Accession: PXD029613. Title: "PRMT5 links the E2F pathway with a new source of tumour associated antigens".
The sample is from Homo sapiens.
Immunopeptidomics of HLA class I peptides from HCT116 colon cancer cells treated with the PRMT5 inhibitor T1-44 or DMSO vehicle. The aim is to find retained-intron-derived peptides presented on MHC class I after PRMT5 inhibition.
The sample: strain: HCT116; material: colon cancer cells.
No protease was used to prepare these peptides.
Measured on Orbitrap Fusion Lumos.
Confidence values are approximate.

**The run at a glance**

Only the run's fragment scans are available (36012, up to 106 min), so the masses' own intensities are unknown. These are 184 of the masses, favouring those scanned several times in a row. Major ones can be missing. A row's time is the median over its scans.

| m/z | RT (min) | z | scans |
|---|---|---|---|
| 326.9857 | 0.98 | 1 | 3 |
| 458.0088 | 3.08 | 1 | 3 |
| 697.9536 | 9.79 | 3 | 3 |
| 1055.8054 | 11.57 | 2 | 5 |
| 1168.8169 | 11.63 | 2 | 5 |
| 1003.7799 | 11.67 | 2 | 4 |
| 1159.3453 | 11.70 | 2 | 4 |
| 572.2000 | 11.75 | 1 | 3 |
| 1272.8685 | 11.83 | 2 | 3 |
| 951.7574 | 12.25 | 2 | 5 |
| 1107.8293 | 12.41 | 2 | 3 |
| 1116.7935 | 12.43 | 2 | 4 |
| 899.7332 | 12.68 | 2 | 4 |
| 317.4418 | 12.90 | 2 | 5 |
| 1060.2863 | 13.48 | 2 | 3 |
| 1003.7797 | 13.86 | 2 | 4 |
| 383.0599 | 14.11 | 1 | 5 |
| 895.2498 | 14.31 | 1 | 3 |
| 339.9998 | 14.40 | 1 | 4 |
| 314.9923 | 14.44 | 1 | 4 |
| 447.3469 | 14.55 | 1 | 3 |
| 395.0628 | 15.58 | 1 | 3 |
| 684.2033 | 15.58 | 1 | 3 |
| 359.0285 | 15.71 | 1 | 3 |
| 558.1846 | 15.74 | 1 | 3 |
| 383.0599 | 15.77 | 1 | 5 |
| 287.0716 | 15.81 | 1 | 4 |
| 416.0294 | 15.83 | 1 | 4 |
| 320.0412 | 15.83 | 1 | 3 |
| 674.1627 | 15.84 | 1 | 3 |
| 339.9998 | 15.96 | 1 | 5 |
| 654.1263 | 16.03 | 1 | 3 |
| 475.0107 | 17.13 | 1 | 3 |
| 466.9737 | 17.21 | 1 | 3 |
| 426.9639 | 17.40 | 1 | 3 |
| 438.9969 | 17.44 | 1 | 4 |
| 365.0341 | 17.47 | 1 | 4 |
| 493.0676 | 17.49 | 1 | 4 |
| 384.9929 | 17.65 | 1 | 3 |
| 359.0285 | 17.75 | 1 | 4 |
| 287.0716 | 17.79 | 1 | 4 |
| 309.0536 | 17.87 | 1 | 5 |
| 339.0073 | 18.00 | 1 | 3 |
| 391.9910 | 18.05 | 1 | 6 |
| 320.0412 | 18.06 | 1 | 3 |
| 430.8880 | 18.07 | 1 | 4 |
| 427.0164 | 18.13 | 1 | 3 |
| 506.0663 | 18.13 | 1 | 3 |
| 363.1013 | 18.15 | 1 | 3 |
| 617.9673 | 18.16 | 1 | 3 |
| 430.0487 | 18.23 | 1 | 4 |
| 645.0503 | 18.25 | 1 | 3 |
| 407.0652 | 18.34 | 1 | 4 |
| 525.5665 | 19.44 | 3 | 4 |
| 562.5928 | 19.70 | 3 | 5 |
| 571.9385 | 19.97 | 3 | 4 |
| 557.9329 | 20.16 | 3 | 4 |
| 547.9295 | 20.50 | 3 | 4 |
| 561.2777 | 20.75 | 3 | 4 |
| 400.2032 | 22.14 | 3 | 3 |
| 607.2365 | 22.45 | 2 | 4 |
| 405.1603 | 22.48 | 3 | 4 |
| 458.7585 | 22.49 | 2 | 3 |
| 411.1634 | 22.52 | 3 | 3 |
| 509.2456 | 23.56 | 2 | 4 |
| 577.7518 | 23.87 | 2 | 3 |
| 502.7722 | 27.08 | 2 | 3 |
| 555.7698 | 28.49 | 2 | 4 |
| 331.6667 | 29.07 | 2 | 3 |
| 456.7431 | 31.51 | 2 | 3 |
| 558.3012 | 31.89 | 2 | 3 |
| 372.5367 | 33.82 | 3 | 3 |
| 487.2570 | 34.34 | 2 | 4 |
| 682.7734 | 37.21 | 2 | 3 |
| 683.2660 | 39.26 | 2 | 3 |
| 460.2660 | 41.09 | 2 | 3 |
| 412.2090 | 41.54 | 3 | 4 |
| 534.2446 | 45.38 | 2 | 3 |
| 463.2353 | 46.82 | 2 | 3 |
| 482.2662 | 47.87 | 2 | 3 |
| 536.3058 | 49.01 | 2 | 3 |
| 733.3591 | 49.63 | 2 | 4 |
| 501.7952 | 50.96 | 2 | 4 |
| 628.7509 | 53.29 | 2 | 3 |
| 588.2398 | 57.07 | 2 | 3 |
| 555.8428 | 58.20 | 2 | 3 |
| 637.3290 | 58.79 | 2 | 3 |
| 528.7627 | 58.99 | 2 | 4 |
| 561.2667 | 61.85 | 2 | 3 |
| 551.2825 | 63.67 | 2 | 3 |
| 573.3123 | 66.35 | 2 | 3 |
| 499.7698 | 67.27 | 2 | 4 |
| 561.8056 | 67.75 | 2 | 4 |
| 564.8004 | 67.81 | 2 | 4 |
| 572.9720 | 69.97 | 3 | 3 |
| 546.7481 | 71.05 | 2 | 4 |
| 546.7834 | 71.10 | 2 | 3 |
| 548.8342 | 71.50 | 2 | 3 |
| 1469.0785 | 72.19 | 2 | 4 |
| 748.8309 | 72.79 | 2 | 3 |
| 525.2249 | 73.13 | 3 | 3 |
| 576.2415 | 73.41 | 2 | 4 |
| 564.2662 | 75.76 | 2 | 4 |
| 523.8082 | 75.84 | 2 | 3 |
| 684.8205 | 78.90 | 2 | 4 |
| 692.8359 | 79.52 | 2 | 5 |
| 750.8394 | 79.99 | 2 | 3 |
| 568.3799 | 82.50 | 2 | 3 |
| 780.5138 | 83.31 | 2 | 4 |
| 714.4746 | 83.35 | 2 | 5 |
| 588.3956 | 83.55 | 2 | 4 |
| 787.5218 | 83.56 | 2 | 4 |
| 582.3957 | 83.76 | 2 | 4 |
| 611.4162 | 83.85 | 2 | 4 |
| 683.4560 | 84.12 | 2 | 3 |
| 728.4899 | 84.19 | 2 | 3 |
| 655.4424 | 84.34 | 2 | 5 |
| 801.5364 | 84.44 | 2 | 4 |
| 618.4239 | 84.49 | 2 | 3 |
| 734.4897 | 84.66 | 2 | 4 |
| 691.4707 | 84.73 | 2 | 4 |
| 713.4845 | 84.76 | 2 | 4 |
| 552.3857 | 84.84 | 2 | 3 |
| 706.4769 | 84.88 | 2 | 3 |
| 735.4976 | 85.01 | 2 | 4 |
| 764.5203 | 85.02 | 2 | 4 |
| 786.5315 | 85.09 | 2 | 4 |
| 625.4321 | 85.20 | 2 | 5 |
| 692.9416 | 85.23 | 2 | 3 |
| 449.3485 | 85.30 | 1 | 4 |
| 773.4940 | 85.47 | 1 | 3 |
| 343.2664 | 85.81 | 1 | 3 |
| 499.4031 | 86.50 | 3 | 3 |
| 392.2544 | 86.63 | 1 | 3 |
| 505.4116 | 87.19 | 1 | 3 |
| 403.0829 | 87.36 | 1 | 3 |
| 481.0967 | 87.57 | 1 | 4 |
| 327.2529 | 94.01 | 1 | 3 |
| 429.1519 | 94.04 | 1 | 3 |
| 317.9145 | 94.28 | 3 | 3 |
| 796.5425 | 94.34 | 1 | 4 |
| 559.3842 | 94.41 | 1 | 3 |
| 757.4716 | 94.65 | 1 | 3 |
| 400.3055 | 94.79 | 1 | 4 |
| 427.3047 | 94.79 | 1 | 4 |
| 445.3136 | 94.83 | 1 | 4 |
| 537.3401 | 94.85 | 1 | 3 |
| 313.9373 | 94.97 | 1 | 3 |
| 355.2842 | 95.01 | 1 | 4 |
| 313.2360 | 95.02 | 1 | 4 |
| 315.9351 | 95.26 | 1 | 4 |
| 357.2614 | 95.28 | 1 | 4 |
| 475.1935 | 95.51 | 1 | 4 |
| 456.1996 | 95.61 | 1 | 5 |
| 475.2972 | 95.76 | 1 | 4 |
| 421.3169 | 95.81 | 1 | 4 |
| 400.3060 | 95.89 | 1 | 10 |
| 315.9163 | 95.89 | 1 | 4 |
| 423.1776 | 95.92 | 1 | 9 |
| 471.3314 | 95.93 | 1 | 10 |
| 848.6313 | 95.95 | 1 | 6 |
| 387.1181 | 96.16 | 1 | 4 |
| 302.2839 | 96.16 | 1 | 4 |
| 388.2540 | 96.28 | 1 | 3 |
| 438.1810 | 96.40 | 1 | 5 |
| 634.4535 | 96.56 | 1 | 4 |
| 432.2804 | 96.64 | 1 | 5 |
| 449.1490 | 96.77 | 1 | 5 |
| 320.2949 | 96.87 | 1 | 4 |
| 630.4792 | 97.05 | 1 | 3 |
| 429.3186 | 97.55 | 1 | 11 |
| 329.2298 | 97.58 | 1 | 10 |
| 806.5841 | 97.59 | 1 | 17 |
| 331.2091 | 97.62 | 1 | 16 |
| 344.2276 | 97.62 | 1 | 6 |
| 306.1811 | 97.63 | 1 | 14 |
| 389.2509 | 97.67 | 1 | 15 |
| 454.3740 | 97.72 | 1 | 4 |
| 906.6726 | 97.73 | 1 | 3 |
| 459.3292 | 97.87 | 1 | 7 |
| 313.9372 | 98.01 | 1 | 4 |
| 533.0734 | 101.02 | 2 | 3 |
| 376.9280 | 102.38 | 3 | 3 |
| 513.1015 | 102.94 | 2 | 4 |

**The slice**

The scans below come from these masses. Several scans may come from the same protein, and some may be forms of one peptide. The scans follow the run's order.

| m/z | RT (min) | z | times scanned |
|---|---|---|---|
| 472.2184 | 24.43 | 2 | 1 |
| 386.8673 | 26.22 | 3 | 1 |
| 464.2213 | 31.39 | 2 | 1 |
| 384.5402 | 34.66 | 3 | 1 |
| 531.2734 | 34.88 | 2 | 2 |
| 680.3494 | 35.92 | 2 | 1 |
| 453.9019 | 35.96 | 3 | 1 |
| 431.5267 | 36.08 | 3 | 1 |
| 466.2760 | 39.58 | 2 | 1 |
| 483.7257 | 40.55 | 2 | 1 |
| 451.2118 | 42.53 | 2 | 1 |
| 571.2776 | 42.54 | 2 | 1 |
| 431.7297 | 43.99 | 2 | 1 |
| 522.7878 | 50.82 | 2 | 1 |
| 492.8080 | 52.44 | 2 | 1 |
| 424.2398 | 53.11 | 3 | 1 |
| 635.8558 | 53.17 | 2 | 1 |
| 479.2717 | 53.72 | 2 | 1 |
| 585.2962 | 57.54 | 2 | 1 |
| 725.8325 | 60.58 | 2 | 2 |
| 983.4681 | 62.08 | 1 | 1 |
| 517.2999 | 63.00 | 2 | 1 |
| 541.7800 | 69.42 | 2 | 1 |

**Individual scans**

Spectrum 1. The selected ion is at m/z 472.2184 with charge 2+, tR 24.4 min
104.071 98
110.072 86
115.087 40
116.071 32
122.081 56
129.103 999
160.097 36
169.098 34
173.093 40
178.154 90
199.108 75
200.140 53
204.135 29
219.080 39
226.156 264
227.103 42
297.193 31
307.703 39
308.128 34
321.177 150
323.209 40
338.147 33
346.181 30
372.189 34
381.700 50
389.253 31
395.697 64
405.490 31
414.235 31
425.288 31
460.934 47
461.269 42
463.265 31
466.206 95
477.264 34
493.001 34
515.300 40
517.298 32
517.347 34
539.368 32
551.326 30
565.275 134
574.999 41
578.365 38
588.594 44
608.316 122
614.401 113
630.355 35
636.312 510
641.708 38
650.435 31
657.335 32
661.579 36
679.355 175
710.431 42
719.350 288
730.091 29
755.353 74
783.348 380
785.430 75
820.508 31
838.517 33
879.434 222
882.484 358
Peak identities:
- Imm-H, 110.072
- a2+, 173.093
- y3+, 308.128
- b3+, 338.147
- y5-CH4SO+, 414.235
- b4+, 466.206
- b5+, 565.275
- a6+, 608.316
- b6+, 636.312
- y7-CH4SO+, 679.355
- b7-CH4SO+, 719.350
- a7+, 755.353
- b7+, 783.348
ID: AEHQVAM(ox)AA (prob. 0.98)

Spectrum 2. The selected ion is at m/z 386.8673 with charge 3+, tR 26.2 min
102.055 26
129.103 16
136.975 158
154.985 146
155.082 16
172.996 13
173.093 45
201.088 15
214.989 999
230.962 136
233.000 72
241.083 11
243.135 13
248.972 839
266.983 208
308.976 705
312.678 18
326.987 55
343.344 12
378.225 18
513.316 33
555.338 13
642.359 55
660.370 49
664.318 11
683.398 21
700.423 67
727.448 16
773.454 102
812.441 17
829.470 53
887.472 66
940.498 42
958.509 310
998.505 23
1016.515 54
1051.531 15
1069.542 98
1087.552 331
Peak identities:
- Imm-E, 102.055
- a2+, 173.093
- b2+, 201.088
- y5-NH3+, 555.338
- y6-NH3+, 683.398
- y6+, 700.423
- y7-NH3+, 812.441
- y7+, 829.470
- y8-H2O+, 940.498
- y8+, 958.509
- b9-H2O+, 1051.531
- b9+, 1069.542
- y9+, 1087.552
ID: AEEEQRRLGA (prob. 0.99)

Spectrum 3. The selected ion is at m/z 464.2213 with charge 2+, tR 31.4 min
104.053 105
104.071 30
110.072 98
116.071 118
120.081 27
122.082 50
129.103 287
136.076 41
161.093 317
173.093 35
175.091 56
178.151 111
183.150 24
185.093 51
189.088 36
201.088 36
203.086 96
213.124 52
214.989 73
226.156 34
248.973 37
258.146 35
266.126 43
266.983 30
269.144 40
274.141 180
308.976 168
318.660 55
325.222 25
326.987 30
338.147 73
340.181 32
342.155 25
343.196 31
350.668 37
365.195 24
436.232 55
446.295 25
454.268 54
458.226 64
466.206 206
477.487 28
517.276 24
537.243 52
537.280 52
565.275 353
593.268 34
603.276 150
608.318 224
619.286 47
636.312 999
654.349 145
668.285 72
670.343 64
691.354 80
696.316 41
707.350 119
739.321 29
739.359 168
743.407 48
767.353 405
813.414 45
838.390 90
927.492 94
Against scan 1, the neutral mass is about 15.99 Da lighter. Shared peaks include that scan's b3+, b4+, b5+ and b6+. Shifted by that mass: scan 1's b7+ to 767.353.
Peak identities:
- Imm-M, 104.053
- Imm-H, 110.072
- y2+, 161.093
- a2+, 173.093
- int(AM-CO), 175.091
- b2+, 201.088
- int(AM), 203.086
- int(HQ), 266.126
- b6++, 318.660
- b3+, 338.147
- int(HQV), 365.195
- int(HQVA), 436.232
- b4+, 466.206
- a5+, 537.280
- b5+, 565.275
- a6+, 608.318
- b6-NH3+, 619.286
- b6+, 636.312
- a7+, 739.359
- b7+, 767.353
- b8+, 838.390
ID: AEHQVAMAA (prob. 0.99)

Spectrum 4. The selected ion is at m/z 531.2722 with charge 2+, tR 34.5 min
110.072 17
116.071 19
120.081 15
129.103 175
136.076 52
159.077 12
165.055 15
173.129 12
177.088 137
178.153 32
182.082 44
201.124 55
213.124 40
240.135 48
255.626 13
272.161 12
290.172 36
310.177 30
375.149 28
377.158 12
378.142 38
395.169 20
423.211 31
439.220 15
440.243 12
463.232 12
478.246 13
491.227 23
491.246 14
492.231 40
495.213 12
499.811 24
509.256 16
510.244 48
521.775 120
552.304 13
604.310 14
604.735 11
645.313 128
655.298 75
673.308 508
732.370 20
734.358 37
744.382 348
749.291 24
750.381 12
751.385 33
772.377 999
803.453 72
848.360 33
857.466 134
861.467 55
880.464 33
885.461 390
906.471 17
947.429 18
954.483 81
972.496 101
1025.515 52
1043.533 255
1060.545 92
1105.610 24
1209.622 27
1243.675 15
Peak identities:
- Imm-H, 110.072
- Imm-Y, 136.076
- y2-H2O+, 159.077
- int(LS-CO), 173.129
- y2+, 177.088
- int(LS), 201.124
- b4++, 255.626
- y3-H2O+, 272.161
- y3+, 290.172
- b3+, 423.211
- b4-H2O+, 492.231
- b4+, 510.244
- y5+, 552.304
- a5+, 645.313
- b5-H2O+, 655.298
- b5+, 673.308
- a6+, 744.382
- b6+, 772.377
- a7+, 857.466
- b7+, 885.461
- b8-H2O+, 954.483
- b8+, 972.496
ID: REHSYVLSA (prob. 0.99)

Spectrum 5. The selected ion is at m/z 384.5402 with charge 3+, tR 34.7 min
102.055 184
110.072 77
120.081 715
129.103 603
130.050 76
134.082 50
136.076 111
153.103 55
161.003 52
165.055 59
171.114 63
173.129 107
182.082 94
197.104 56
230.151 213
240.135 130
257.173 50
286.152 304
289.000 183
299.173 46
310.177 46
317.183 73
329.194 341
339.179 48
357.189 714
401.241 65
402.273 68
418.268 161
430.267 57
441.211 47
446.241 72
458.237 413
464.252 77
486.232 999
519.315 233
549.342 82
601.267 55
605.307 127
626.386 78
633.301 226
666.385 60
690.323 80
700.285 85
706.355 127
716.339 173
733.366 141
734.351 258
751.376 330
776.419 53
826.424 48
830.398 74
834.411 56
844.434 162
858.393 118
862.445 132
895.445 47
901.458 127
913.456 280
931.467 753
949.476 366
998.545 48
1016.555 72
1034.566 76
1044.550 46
Peak identities:
- Imm-E, 102.055
- Imm-F, 120.081
- int(TK), 230.151
- b2+, 286.152
- int(TKS-H2O), 299.173
- int(TKS), 317.183
- a3+, 329.194
- b3-H2O+, 339.179
- b3+, 357.189
- y4-NH3+, 401.241
- y4+, 418.268
- int(TKSI), 430.267
- a4+, 458.237
- int(FTKS), 464.252
- b4+, 486.232
- y5+, 519.315
- a5+, 605.307
- b5+, 633.301
- y6+, 666.385
- a6+, 706.355
- b6-H2O+, 716.339
- b6+, 734.351
- b7-H2O+, 844.434
- b7+, 862.445
- b8-H2O+, 931.467
- b8+, 949.476
- b9-H2O+, 1044.550
ID: REAEFTKSIA (prob. 0.99)

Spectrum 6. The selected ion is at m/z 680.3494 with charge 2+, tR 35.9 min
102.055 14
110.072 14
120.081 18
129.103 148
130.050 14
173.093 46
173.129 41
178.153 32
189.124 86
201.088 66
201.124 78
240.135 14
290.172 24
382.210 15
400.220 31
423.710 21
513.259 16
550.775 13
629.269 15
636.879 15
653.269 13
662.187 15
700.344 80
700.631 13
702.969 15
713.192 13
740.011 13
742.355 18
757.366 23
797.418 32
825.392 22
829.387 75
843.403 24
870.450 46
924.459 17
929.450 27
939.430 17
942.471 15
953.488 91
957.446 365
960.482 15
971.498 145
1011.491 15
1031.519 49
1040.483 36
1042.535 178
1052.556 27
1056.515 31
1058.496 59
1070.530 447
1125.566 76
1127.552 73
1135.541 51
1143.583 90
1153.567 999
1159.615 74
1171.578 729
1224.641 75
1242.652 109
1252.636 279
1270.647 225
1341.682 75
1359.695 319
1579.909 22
Peak identities:
- Imm-E, 102.055
- Imm-H, 110.072
- a2+, 173.093
- int(TV-CO), 173.129
- y2+, 189.124
- b2+, 201.088
- int(TV), 201.124
- y3+, 290.172
- b4-H2O+, 382.210
- b4+, 400.220
- b6+, 700.344
- y7+, 797.418
- b7+, 829.387
- a8+, 929.450
- b8-H2O+, 939.430
- y8-H2O+, 942.471
- b8+, 957.446
- y8+, 960.482
- y9+, 1031.519
- a9+, 1042.535
- b9+, 1070.530
- a10+, 1143.583
- b10-H2O+, 1153.567
- y10+, 1159.615
- b10+, 1171.578
- a11+, 1242.652
- b11-H2O+, 1252.636
- b11+, 1270.647
- parent+, 1359.695
ID: AEKAYHEQLTVA (prob. 0.99)

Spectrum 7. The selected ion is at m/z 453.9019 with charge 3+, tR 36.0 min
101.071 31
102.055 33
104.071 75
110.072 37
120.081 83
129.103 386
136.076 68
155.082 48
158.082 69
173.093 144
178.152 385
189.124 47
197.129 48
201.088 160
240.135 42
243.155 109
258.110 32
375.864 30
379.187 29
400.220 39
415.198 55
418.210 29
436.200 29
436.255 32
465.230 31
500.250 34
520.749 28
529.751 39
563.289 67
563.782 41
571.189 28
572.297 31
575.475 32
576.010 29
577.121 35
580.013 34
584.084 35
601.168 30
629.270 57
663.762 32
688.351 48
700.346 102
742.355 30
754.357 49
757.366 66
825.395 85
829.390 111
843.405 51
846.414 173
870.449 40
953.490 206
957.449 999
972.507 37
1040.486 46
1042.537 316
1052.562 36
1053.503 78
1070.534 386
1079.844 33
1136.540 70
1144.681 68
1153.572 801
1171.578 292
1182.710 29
The same neutral mass as scan 6, at another charge and at about the same time. Recurring here: scan 6's b2+, b4+, b6+, b7+, b8+, b9+, b10+ and y2+.
Peak identities:
- Imm-Q, 101.071
- Imm-E, 102.055
- Imm-H, 110.072
- Imm-Y, 136.076
- a2+, 173.093
- y2+, 189.124
- b2+, 201.088
- int(EQ), 258.110
- b4+, 400.220
- b7++, 415.198
- b5+, 563.289
- b6+, 700.346
- b7+, 829.390
- b8+, 957.449
- a9+, 1042.537
- b9-NH3+, 1053.503
- b9+, 1070.534
- b10-H2O+, 1153.572
- b10+, 1171.578
ID: AEKAYHEQLTVA (prob. 0.99)

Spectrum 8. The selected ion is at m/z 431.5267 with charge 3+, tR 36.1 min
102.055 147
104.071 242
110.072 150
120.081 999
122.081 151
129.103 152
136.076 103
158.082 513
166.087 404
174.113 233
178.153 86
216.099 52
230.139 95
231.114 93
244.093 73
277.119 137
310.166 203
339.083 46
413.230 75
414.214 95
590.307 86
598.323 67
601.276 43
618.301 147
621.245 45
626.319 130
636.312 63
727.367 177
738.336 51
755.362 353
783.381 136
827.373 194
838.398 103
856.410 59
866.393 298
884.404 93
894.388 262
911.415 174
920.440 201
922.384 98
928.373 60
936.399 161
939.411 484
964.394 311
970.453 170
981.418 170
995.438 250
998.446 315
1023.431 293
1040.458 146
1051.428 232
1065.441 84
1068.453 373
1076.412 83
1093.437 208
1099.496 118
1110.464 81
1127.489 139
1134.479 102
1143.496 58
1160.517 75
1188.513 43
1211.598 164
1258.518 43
Peak identities:
- Imm-E, 102.055
- Imm-H, 110.072
- Imm-F, 120.081
- y1+, 166.087
- a2+, 216.099
- b2+, 244.093
- y2-H2O+, 277.119
- y5-H2O+, 618.301
- y5+, 636.312
- y6+, 783.381
- y7+, 920.440
- a8+, 970.453
- b8-NH3+, 981.418
- b8+, 998.446
- a9+, 1099.496
- b9-NH3+, 1110.464
- b9+, 1127.489
- y9-H2O+, 1160.517
ID: NEEHFRGQEF (prob. 0.99)

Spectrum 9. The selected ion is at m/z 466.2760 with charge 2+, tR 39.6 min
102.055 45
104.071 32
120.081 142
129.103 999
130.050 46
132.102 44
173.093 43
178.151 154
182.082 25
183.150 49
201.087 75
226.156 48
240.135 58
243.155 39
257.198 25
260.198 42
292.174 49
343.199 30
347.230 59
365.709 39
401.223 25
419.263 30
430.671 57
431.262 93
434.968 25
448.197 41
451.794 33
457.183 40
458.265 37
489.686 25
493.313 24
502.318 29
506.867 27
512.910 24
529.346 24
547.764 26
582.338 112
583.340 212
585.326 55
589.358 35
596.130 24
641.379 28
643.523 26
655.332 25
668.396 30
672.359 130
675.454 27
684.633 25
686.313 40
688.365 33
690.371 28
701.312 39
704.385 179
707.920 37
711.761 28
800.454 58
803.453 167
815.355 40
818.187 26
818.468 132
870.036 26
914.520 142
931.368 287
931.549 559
Peak identities:
- Imm-E, 102.055
- y1+, 132.102
- y2+, 260.198
- b3+, 343.199
- y3+, 347.230
- y4-H2O+, 458.265
- b5+, 585.326
- y5+, 589.358
- b6-NH3+, 655.332
- b6+, 672.359
- y6+, 704.385
- b7+, 800.454
- y7+, 803.453
- parent+, 931.549
ID: KVDLESKL (prob. 0.99)

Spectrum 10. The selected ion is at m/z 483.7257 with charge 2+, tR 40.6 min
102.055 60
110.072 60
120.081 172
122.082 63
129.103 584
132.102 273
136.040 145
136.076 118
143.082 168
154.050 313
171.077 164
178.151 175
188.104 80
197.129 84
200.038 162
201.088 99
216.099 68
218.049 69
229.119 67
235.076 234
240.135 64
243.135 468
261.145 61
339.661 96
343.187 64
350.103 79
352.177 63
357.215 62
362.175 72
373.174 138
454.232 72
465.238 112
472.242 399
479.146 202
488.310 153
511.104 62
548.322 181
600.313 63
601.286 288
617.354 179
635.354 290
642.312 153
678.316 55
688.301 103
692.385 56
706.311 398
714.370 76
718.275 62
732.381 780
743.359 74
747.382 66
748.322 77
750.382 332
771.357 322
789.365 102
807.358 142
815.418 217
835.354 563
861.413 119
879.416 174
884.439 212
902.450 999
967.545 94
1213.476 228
Peak identities:
- Imm-E, 102.055
- y1+, 132.102
- b2-CH4SO+, 171.077
- b2+, 235.076
- y2-H2O+, 243.135
- y2+, 261.145
- b3+, 350.103
- int(EKV), 357.215
- int(DEK), 373.174
- int(DEKV), 472.242
- b4+, 479.146
- y4+, 488.310
- y5+, 617.354
- b6-CH4SO+, 642.312
- a6+, 678.316
- b6-H2O+, 688.301
- b6+, 706.311
- y6-H2O+, 714.370
- y6+, 732.381
- b7-CH4SO+, 771.357
- a7+, 807.358
- y7-CH4SO+, 815.418
- b7+, 835.354
- y7-H2O+, 861.413
- y7+, 879.416
ID: SM(ox)DEKVEL (prob. 0.99)

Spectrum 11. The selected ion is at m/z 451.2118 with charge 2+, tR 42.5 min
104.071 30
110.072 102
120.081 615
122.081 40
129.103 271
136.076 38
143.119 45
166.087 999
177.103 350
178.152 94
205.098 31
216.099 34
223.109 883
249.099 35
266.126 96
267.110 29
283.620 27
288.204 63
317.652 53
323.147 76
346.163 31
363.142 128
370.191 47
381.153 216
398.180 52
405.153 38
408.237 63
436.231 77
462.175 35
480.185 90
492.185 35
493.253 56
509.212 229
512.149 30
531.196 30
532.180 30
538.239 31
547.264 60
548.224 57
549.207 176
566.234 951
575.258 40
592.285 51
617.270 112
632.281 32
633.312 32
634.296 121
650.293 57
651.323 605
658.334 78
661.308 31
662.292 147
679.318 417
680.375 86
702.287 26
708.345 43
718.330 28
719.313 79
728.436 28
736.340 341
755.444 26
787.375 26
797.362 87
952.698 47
Peak identities:
- Imm-H, 110.072
- Imm-F, 120.081
- y1+, 166.087
- y2-H2O+, 205.098
- a2+, 216.099
- y2+, 223.109
- int(EH-H2O), 249.099
- int(HQ), 266.126
- int(EH), 267.110
- b5++, 283.620
- int(HQG), 323.147
- b3-H2O+, 363.142
- b3+, 381.153
- int(HQGI), 436.231
- b4-NH3+, 492.185
- b4+, 509.212
- a5+, 538.239
- b5-H2O+, 548.224
- b5-NH3+, 549.207
- b5+, 566.234
- a6+, 651.323
- y6+, 658.334
- b6-H2O+, 661.308
- b6-NH3+, 662.292
- b6+, 679.318
- a7+, 708.345
- b7-H2O+, 718.330
- b7-NH3+, 719.313
- b7+, 736.340
- y7+, 787.375
ID: NEHQGIGF (prob. 0.99)

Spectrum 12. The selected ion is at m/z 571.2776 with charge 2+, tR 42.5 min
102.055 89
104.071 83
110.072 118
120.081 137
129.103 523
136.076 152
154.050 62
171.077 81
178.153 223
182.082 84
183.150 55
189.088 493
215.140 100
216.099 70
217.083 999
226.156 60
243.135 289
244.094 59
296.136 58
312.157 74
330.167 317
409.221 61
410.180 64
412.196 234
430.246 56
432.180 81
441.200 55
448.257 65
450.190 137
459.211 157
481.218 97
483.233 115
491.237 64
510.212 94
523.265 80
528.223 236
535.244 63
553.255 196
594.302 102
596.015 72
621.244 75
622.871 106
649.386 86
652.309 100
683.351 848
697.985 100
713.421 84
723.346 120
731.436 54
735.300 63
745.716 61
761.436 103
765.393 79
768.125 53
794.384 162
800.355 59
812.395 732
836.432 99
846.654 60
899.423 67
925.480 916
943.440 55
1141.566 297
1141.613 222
Peak identities:
- Imm-E, 102.055
- Imm-H, 110.072
- a2+, 189.088
- int(EL-CO), 215.140
- b2+, 217.083
- int(EL), 243.135
- int(SAH), 296.136
- b3-H2O+, 312.157
- b3+, 330.167
- int(LSAH), 409.221
- int(SAHN), 410.180
- y4+, 412.196
- b4-H2O+, 441.200
- b4+, 459.211
- y5+, 483.233
- b9++, 491.237
- y7+, 683.351
- y8-H2O+, 794.384
- y8+, 812.395
- y9+, 925.480
ID: SELELSAHNAA (prob. 0.99)

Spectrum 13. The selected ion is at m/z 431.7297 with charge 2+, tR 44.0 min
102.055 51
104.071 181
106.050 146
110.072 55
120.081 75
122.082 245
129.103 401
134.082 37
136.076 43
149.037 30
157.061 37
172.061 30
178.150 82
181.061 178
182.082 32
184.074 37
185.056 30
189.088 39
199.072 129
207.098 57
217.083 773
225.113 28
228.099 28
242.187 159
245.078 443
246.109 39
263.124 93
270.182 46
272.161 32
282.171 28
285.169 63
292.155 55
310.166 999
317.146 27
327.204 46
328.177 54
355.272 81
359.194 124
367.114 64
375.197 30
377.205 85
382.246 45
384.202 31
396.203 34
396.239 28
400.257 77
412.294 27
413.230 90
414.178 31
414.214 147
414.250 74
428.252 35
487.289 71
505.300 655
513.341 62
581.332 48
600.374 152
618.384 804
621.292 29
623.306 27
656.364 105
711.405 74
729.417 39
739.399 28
Peak identities:
- Imm-E, 102.055
- y1+, 106.050
- y2-H2O+, 189.088
- y2+, 207.098
- a2+, 217.083
- int(IK), 242.187
- b2+, 245.078
- y3-H2O+, 246.109
- int(IGT), 272.161
- int(IKI), 355.272
- y4-H2O+, 359.194
- y4+, 377.205
- int(KIGT), 400.257
- int(IKIG), 412.294
- y5-H2O+, 487.289
- y5+, 505.300
- b5-H2O+, 581.332
- y6-H2O+, 600.374
- y6+, 618.384
- b6+, 656.364
- y7-H2O+, 729.417
- b7-H2O+, 739.399
ID: DEIKIGTS (prob. 0.99)

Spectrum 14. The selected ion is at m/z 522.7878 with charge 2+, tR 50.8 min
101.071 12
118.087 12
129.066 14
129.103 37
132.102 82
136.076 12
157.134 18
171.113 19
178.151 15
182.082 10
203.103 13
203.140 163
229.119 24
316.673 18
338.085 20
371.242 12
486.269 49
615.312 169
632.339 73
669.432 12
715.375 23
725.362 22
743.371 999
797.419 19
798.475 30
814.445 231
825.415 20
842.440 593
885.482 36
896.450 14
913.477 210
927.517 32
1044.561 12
Peak identities:
- Imm-Q, 101.071
- y1+, 132.102
- int(VA), 171.113
- y2+, 203.140
- b3+, 371.242
- b4+, 486.269
- b5+, 615.312
- a6+, 715.375
- b6-H2O+, 725.362
- b6+, 743.371
- a7+, 814.445
- b7-NH3+, 825.415
- b7+, 842.440
- a8+, 885.482
- b8-NH3+, 896.450
- b8+, 913.477
ID: RLTDEQVAL (prob. 0.99)

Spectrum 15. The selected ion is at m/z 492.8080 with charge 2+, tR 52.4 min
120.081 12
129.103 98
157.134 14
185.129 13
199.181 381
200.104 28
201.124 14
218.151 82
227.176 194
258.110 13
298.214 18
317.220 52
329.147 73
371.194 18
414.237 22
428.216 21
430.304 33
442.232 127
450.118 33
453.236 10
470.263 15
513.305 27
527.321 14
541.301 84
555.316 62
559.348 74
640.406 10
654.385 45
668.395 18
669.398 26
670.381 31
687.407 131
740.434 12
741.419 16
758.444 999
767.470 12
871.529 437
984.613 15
Peak identities:
- int(LA-CO), 157.134
- int(LA), 185.129
- a2+, 199.181
- int(AQ), 200.104
- y2-NH3+, 201.124
- y2+, 218.151
- b2+, 227.176
- int(QE), 258.110
- b3+, 298.214
- y3+, 317.220
- int(AQE), 329.147
- int(QEI), 371.194
- y4+, 430.304
- int(LAQE), 442.232
- int(QEIV), 470.263
- a5+, 527.321
- b5+, 555.316
- y5+, 559.348
- a6+, 640.406
- b6+, 668.395
- y6-H2O+, 669.398
- y6-NH3+, 670.381
- y6+, 687.407
- y7-H2O+, 740.434
- y7-NH3+, 741.419
- y7+, 758.444
- b7+, 767.470
- y8+, 871.529
- parent+, 984.613
ID: ILAQEIVKA (prob. 0.99)

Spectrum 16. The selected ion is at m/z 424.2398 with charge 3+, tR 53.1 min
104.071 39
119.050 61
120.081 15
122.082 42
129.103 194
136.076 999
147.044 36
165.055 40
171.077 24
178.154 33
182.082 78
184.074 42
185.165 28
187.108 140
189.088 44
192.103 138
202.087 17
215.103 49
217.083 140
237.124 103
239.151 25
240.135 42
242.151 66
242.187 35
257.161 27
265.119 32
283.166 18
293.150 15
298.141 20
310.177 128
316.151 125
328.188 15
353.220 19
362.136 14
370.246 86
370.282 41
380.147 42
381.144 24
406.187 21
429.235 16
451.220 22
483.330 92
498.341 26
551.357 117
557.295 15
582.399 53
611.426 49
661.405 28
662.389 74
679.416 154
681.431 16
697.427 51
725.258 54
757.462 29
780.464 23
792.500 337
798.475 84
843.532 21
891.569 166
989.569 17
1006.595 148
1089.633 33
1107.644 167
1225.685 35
Peak identities:
- Imm-Y, 136.076
- y1+, 182.082
- int(DV-CO), 187.108
- int(TD-CO), 189.088
- int(DV), 215.103
- int(TD), 217.083
- a2+, 237.124
- int(LQ), 242.151
- int(KI), 242.187
- int(QK), 257.161
- b2+, 265.119
- y2-NH3+, 293.150
- int(TDV-H2O), 298.141
- y2+, 310.177
- int(TDV), 316.151
- int(DVL), 328.188
- b3-H2O+, 362.136
- int(LQK), 370.246
- int(KIK), 370.282
- b3+, 380.147
- int(TDVL), 429.235
- int(LQKI), 483.330
- int(QKIK), 498.341
- y4+, 551.357
- y5-NH3+, 662.389
- y5+, 679.416
- y6+, 792.500
- y7+, 891.569
- y8-NH3+, 989.569
- y8+, 1006.595
- b9+, 1089.633
- y9+, 1107.644
ID: YTDVLQKIKY (prob. 0.99)

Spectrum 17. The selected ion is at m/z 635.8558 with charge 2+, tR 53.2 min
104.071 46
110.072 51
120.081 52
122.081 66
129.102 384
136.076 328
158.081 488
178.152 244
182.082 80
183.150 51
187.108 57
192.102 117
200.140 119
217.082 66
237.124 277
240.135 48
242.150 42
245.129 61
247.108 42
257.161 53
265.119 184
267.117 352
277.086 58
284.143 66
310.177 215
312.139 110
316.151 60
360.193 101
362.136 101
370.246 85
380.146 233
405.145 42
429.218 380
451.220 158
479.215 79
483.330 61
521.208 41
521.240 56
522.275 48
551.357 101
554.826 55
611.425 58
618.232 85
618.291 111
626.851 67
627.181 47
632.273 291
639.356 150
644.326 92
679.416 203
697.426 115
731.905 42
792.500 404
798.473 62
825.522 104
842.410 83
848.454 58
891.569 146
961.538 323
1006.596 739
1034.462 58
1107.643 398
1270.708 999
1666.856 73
The same neutral mass as scan 16, in a different charge state and at about the same time. Shared peaks include scan 16's y1+, y2+, y4+, y5+, y6+, y7+, y8+ and y9+.
Peak identities:
- Imm-Y, 136.076
- y1+, 182.082
- a2+, 237.124
- b2-H2O+, 247.108
- b2+, 265.119
- y2+, 310.177
- int(TDV), 316.151
- b3-H2O+, 362.136
- int(LQK), 370.246
- b3+, 380.146
- a4+, 451.220
- b4+, 479.215
- int(LQKI), 483.330
- y4+, 551.357
- parent-H2O++, 626.851
- y5+, 679.416
- y6+, 792.500
- b7+, 848.454
- y7+, 891.569
- b8+, 961.538
- y8+, 1006.596
- y9+, 1107.643
- parent+, 1270.708
ID: YTDVLQKIKY (prob. 0.99)

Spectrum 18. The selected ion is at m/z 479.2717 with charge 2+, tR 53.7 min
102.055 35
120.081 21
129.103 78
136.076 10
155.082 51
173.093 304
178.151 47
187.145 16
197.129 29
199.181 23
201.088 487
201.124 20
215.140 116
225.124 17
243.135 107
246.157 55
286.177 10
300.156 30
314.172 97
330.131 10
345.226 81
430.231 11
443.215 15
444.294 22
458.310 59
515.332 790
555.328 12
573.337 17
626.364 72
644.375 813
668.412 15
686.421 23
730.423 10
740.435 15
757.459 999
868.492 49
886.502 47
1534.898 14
Peak identities:
- Imm-E, 102.055
- a2+, 173.093
- b2+, 201.088
- int(EL-CO), 215.140
- int(EL-H2O), 225.124
- int(EL), 243.135
- y2+, 246.157
- a3+, 286.177
- int(LEG), 300.156
- b3+, 314.172
- y3+, 345.226
- b4+, 443.215
- y4+, 458.310
- y5+, 515.332
- y6-H2O+, 626.364
- y6+, 644.375
- y7-NH3+, 740.435
- y7+, 757.459
- b8+, 868.492
- y8+, 886.502
ID: AELEGLVRA (prob. 0.99)

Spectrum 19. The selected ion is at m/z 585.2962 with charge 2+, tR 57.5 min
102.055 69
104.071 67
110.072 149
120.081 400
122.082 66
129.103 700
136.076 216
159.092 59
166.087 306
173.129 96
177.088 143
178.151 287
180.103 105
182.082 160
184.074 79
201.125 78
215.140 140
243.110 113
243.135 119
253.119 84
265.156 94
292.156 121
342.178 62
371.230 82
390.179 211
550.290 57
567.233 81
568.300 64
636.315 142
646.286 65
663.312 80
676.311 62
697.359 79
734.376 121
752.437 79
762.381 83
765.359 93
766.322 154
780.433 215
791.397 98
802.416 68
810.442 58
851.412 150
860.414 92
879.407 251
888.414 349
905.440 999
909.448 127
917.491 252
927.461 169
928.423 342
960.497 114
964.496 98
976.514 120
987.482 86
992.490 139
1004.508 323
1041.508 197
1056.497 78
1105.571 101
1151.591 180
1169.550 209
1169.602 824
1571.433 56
Peak identities:
- Imm-E, 102.055
- Imm-F, 120.081
- y1+, 166.087
- a2+, 215.140
- b2+, 243.135
- y2+, 265.156
- b3+, 371.230
- b6+, 734.376
- b7+, 791.397
- b8-NH3+, 888.414
- b8+, 905.440
- y8-H2O+, 909.448
- y8+, 927.461
- a9+, 976.514
- b9-NH3+, 987.482
- b9+, 1004.508
- y9+, 1056.497
ID: LEKSFEGNVF (prob. 0.98)
Further peaks fit a co-eluting peptide: KLYEFVHSF (2+), giving y2+ 253.119, y3+ 390.179, y5+ 636.315, y6+ 765.359, b6+ 780.433, b7+ 917.491, y7+ 928.423, y8+ 1041.508

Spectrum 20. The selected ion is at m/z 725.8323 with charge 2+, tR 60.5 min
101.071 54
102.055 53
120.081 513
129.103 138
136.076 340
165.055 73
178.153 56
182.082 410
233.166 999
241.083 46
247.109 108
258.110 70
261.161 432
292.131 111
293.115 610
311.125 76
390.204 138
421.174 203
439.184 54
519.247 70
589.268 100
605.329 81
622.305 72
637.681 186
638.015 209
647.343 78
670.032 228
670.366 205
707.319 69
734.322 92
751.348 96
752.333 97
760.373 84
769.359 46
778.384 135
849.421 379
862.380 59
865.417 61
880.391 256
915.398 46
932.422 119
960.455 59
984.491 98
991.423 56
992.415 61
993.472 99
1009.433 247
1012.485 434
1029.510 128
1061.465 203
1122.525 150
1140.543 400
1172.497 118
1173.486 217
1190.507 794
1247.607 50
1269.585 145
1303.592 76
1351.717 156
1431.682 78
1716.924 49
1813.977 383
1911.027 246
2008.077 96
Peak identities:
- Imm-Q, 101.071
- Imm-E, 102.055
- Imm-F, 120.081
- Imm-Y, 136.076
- y1+, 182.082
- a2+, 233.166
- int(QE), 258.110
- b2+, 261.161
- int(YQ), 292.131
- y2-H2O+, 293.115
- y2+, 311.125
- b3+, 390.204
- y3-H2O+, 421.174
- y3+, 439.184
- b4+, 519.247
- b5+, 647.343
- b6-H2O+, 760.373
- b6+, 778.384
- b7+, 849.421
- y7-NH3+, 915.398
- y7+, 932.422
- a8+, 984.491
- b8+, 1012.485
- y8+, 1061.465
- b9-H2O+, 1122.525
- b9+, 1140.543
- y9-H2O+, 1172.497
- y9-NH3+, 1173.486
- y9+, 1190.507
- b10+, 1269.585
- y10+, 1303.592
ID: FLEEKMAYQEY (prob. 0.99)

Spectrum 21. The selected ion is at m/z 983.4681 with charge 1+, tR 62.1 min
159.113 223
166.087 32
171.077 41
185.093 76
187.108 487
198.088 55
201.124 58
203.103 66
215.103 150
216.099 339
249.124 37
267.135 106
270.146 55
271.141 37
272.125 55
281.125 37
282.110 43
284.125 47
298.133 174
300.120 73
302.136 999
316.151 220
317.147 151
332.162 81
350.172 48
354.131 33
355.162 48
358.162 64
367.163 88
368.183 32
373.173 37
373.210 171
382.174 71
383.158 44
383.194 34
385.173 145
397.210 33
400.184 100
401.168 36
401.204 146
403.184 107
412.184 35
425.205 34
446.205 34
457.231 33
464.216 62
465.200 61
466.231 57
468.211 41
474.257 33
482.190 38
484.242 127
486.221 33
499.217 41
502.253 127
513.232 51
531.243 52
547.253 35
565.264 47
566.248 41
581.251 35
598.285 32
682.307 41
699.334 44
Peak identities:
- a2+, 159.113
- y1+, 166.087
- int(TT-H2O), 185.093
- b2+, 187.108
- int(TN-H2O), 198.088
- int(VT), 201.124
- int(TT), 203.103
- int(VD), 215.103
- int(TN), 216.099
- y2-H2O+, 249.124
- y2+, 267.135
- b3+, 302.136
- int(DVT), 316.151
- int(TNT), 317.147
- y3-H2O+, 350.172
- y3+, 368.183
- a4+, 373.210
- b4-H2O+, 383.194
- b4+, 401.204
- y4-H2O+, 464.216
- y4-NH3+, 465.200
- a5+, 474.257
- b5-H2O+, 484.242
- b5+, 502.253
- y5-H2O+, 565.264
- y5-NH3+, 566.248
- b6-H2O+, 598.285
- b7-H2O+, 699.334
ID: SVDVTNTTF (prob. 0.99)

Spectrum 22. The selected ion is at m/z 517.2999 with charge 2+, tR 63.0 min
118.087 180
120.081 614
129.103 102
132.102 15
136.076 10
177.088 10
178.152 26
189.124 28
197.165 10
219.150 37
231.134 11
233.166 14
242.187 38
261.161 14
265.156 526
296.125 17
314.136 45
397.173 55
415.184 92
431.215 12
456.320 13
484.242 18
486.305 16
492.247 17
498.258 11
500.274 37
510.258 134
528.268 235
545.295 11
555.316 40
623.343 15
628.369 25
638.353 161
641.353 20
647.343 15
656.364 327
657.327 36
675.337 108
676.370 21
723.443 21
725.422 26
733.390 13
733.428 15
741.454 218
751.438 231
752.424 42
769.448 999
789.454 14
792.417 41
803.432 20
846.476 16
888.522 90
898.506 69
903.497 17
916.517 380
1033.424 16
Peak identities:
- y1+, 118.087
- Imm-F, 120.081
- int(IF-CO), 233.166
- b2+, 242.187
- int(IF), 261.161
- y2+, 265.156
- int(PSE-H2O), 296.125
- int(PSE), 314.136
- int(PSET), 415.184
- int(SETI), 431.215
- int(PSETI), 528.268
- b5+, 555.316
- a6+, 628.369
- b6-H2O+, 638.353
- b6+, 656.364
- int(PSETIF), 675.337
- a7+, 741.454
- b7-H2O+, 751.438
- b7-NH3+, 752.424
- b7+, 769.448
- y7+, 792.417
- a8+, 888.522
- b8-H2O+, 898.506
- b8+, 916.517
ID: KLPSETIFV (prob. 0.99)

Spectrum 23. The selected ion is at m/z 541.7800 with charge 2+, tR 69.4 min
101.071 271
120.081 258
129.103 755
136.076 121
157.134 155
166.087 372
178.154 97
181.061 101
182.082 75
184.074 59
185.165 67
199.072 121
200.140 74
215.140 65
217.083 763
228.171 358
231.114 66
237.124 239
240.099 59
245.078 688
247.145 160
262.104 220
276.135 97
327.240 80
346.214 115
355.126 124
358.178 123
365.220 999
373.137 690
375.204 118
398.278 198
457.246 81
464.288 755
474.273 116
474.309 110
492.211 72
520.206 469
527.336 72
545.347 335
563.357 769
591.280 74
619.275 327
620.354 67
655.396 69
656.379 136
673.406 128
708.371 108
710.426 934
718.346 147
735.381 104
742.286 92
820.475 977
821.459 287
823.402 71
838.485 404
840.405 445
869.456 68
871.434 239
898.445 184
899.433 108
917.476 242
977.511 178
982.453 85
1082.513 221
Peak identities:
- Imm-Q, 101.071
- Imm-F, 120.081
- y1+, 166.087
- int(KA), 200.140
- a2+, 217.083
- int(VK), 228.171
- y2+, 237.124
- b2+, 245.078
- int(FV), 247.145
- int(QF), 276.135
- int(VVK), 327.240
- int(FVV), 346.214
- b3-H2O+, 355.126
- y3+, 365.220
- b3+, 373.137
- int(QFV), 375.204
- int(VVKA), 398.278
- y4+, 464.288
- int(QFVV), 474.273
- int(FVVK), 474.309
- a4+, 492.211
- b4+, 520.206
- y5+, 563.357
- a5+, 591.280
- b5+, 619.275
- y6+, 710.426
- b6+, 718.346
- y7-NH3+, 821.459
- y7+, 838.485
- b8+, 917.476
ID: DEQFVVKAF (prob. 0.99)

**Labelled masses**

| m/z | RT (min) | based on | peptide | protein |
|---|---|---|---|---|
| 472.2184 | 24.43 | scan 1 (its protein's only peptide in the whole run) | AEHQVAM(ox)AA | NOP9 (rests on one peptide) |
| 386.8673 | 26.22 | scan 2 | AEEEQRRLGA | NSF |
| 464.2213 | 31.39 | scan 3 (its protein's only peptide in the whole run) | AEHQVAMAA | NOP9 (rests on one peptide) |
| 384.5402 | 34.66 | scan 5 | REAEFTKSIA | SPCS2 |
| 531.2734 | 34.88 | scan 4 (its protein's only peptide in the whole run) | REHSYVLSA | ZNF185 (rests on one peptide) |
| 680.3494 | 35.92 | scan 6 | AEKAYHEQLTVA | TUBA1C |
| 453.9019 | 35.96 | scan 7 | AEKAYHEQLTVA | TUBA1C |
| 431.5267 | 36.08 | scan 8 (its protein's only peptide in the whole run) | NEEHFRGQEF | MTR (rests on one peptide) |
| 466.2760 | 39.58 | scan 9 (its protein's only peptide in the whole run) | KVDLESKL | ZMAT2 (rests on one peptide) |
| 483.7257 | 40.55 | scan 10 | SM(ox)DEKVEL | COX4I1 |
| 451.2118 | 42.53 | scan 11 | NEHQGIGF | UPF1 |
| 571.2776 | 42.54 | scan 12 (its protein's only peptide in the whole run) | SELELSAHNAA | APBB1 (rests on one peptide) |
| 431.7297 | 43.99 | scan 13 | DEIKIGTS | CHORDC1 |
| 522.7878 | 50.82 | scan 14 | RLTDEQVAL | BOP1 |
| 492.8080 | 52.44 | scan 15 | ILAQEIVKA | SAE1 |
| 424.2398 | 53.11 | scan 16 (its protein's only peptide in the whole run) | YTDVLQKIKY | EPS8L1 (rests on one peptide) |
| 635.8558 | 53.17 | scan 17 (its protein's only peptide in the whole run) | YTDVLQKIKY | EPS8L1 (rests on one peptide) |
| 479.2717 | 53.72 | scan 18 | AELEGLVRA | NSF |
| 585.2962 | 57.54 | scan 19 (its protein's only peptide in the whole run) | LEKSFEGNVF | TMEM30A (rests on one peptide) |
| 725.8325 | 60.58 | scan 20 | FLEEKMAYQEY | MAP4 |
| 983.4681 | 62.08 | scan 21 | SVDVTNTTF | COPE |
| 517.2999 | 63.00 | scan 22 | KLPSETIFV | GEMIN4 |
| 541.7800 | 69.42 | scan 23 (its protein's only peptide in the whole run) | DEQFVVKAF | ELAC1 (rests on one peptide) |

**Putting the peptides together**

- Scans 2 and 18: 2 peptides of Vesicle-fusing ATPase (NSF, P46459). These scans cover residues 309-318 and 439-447 of its 744 residues.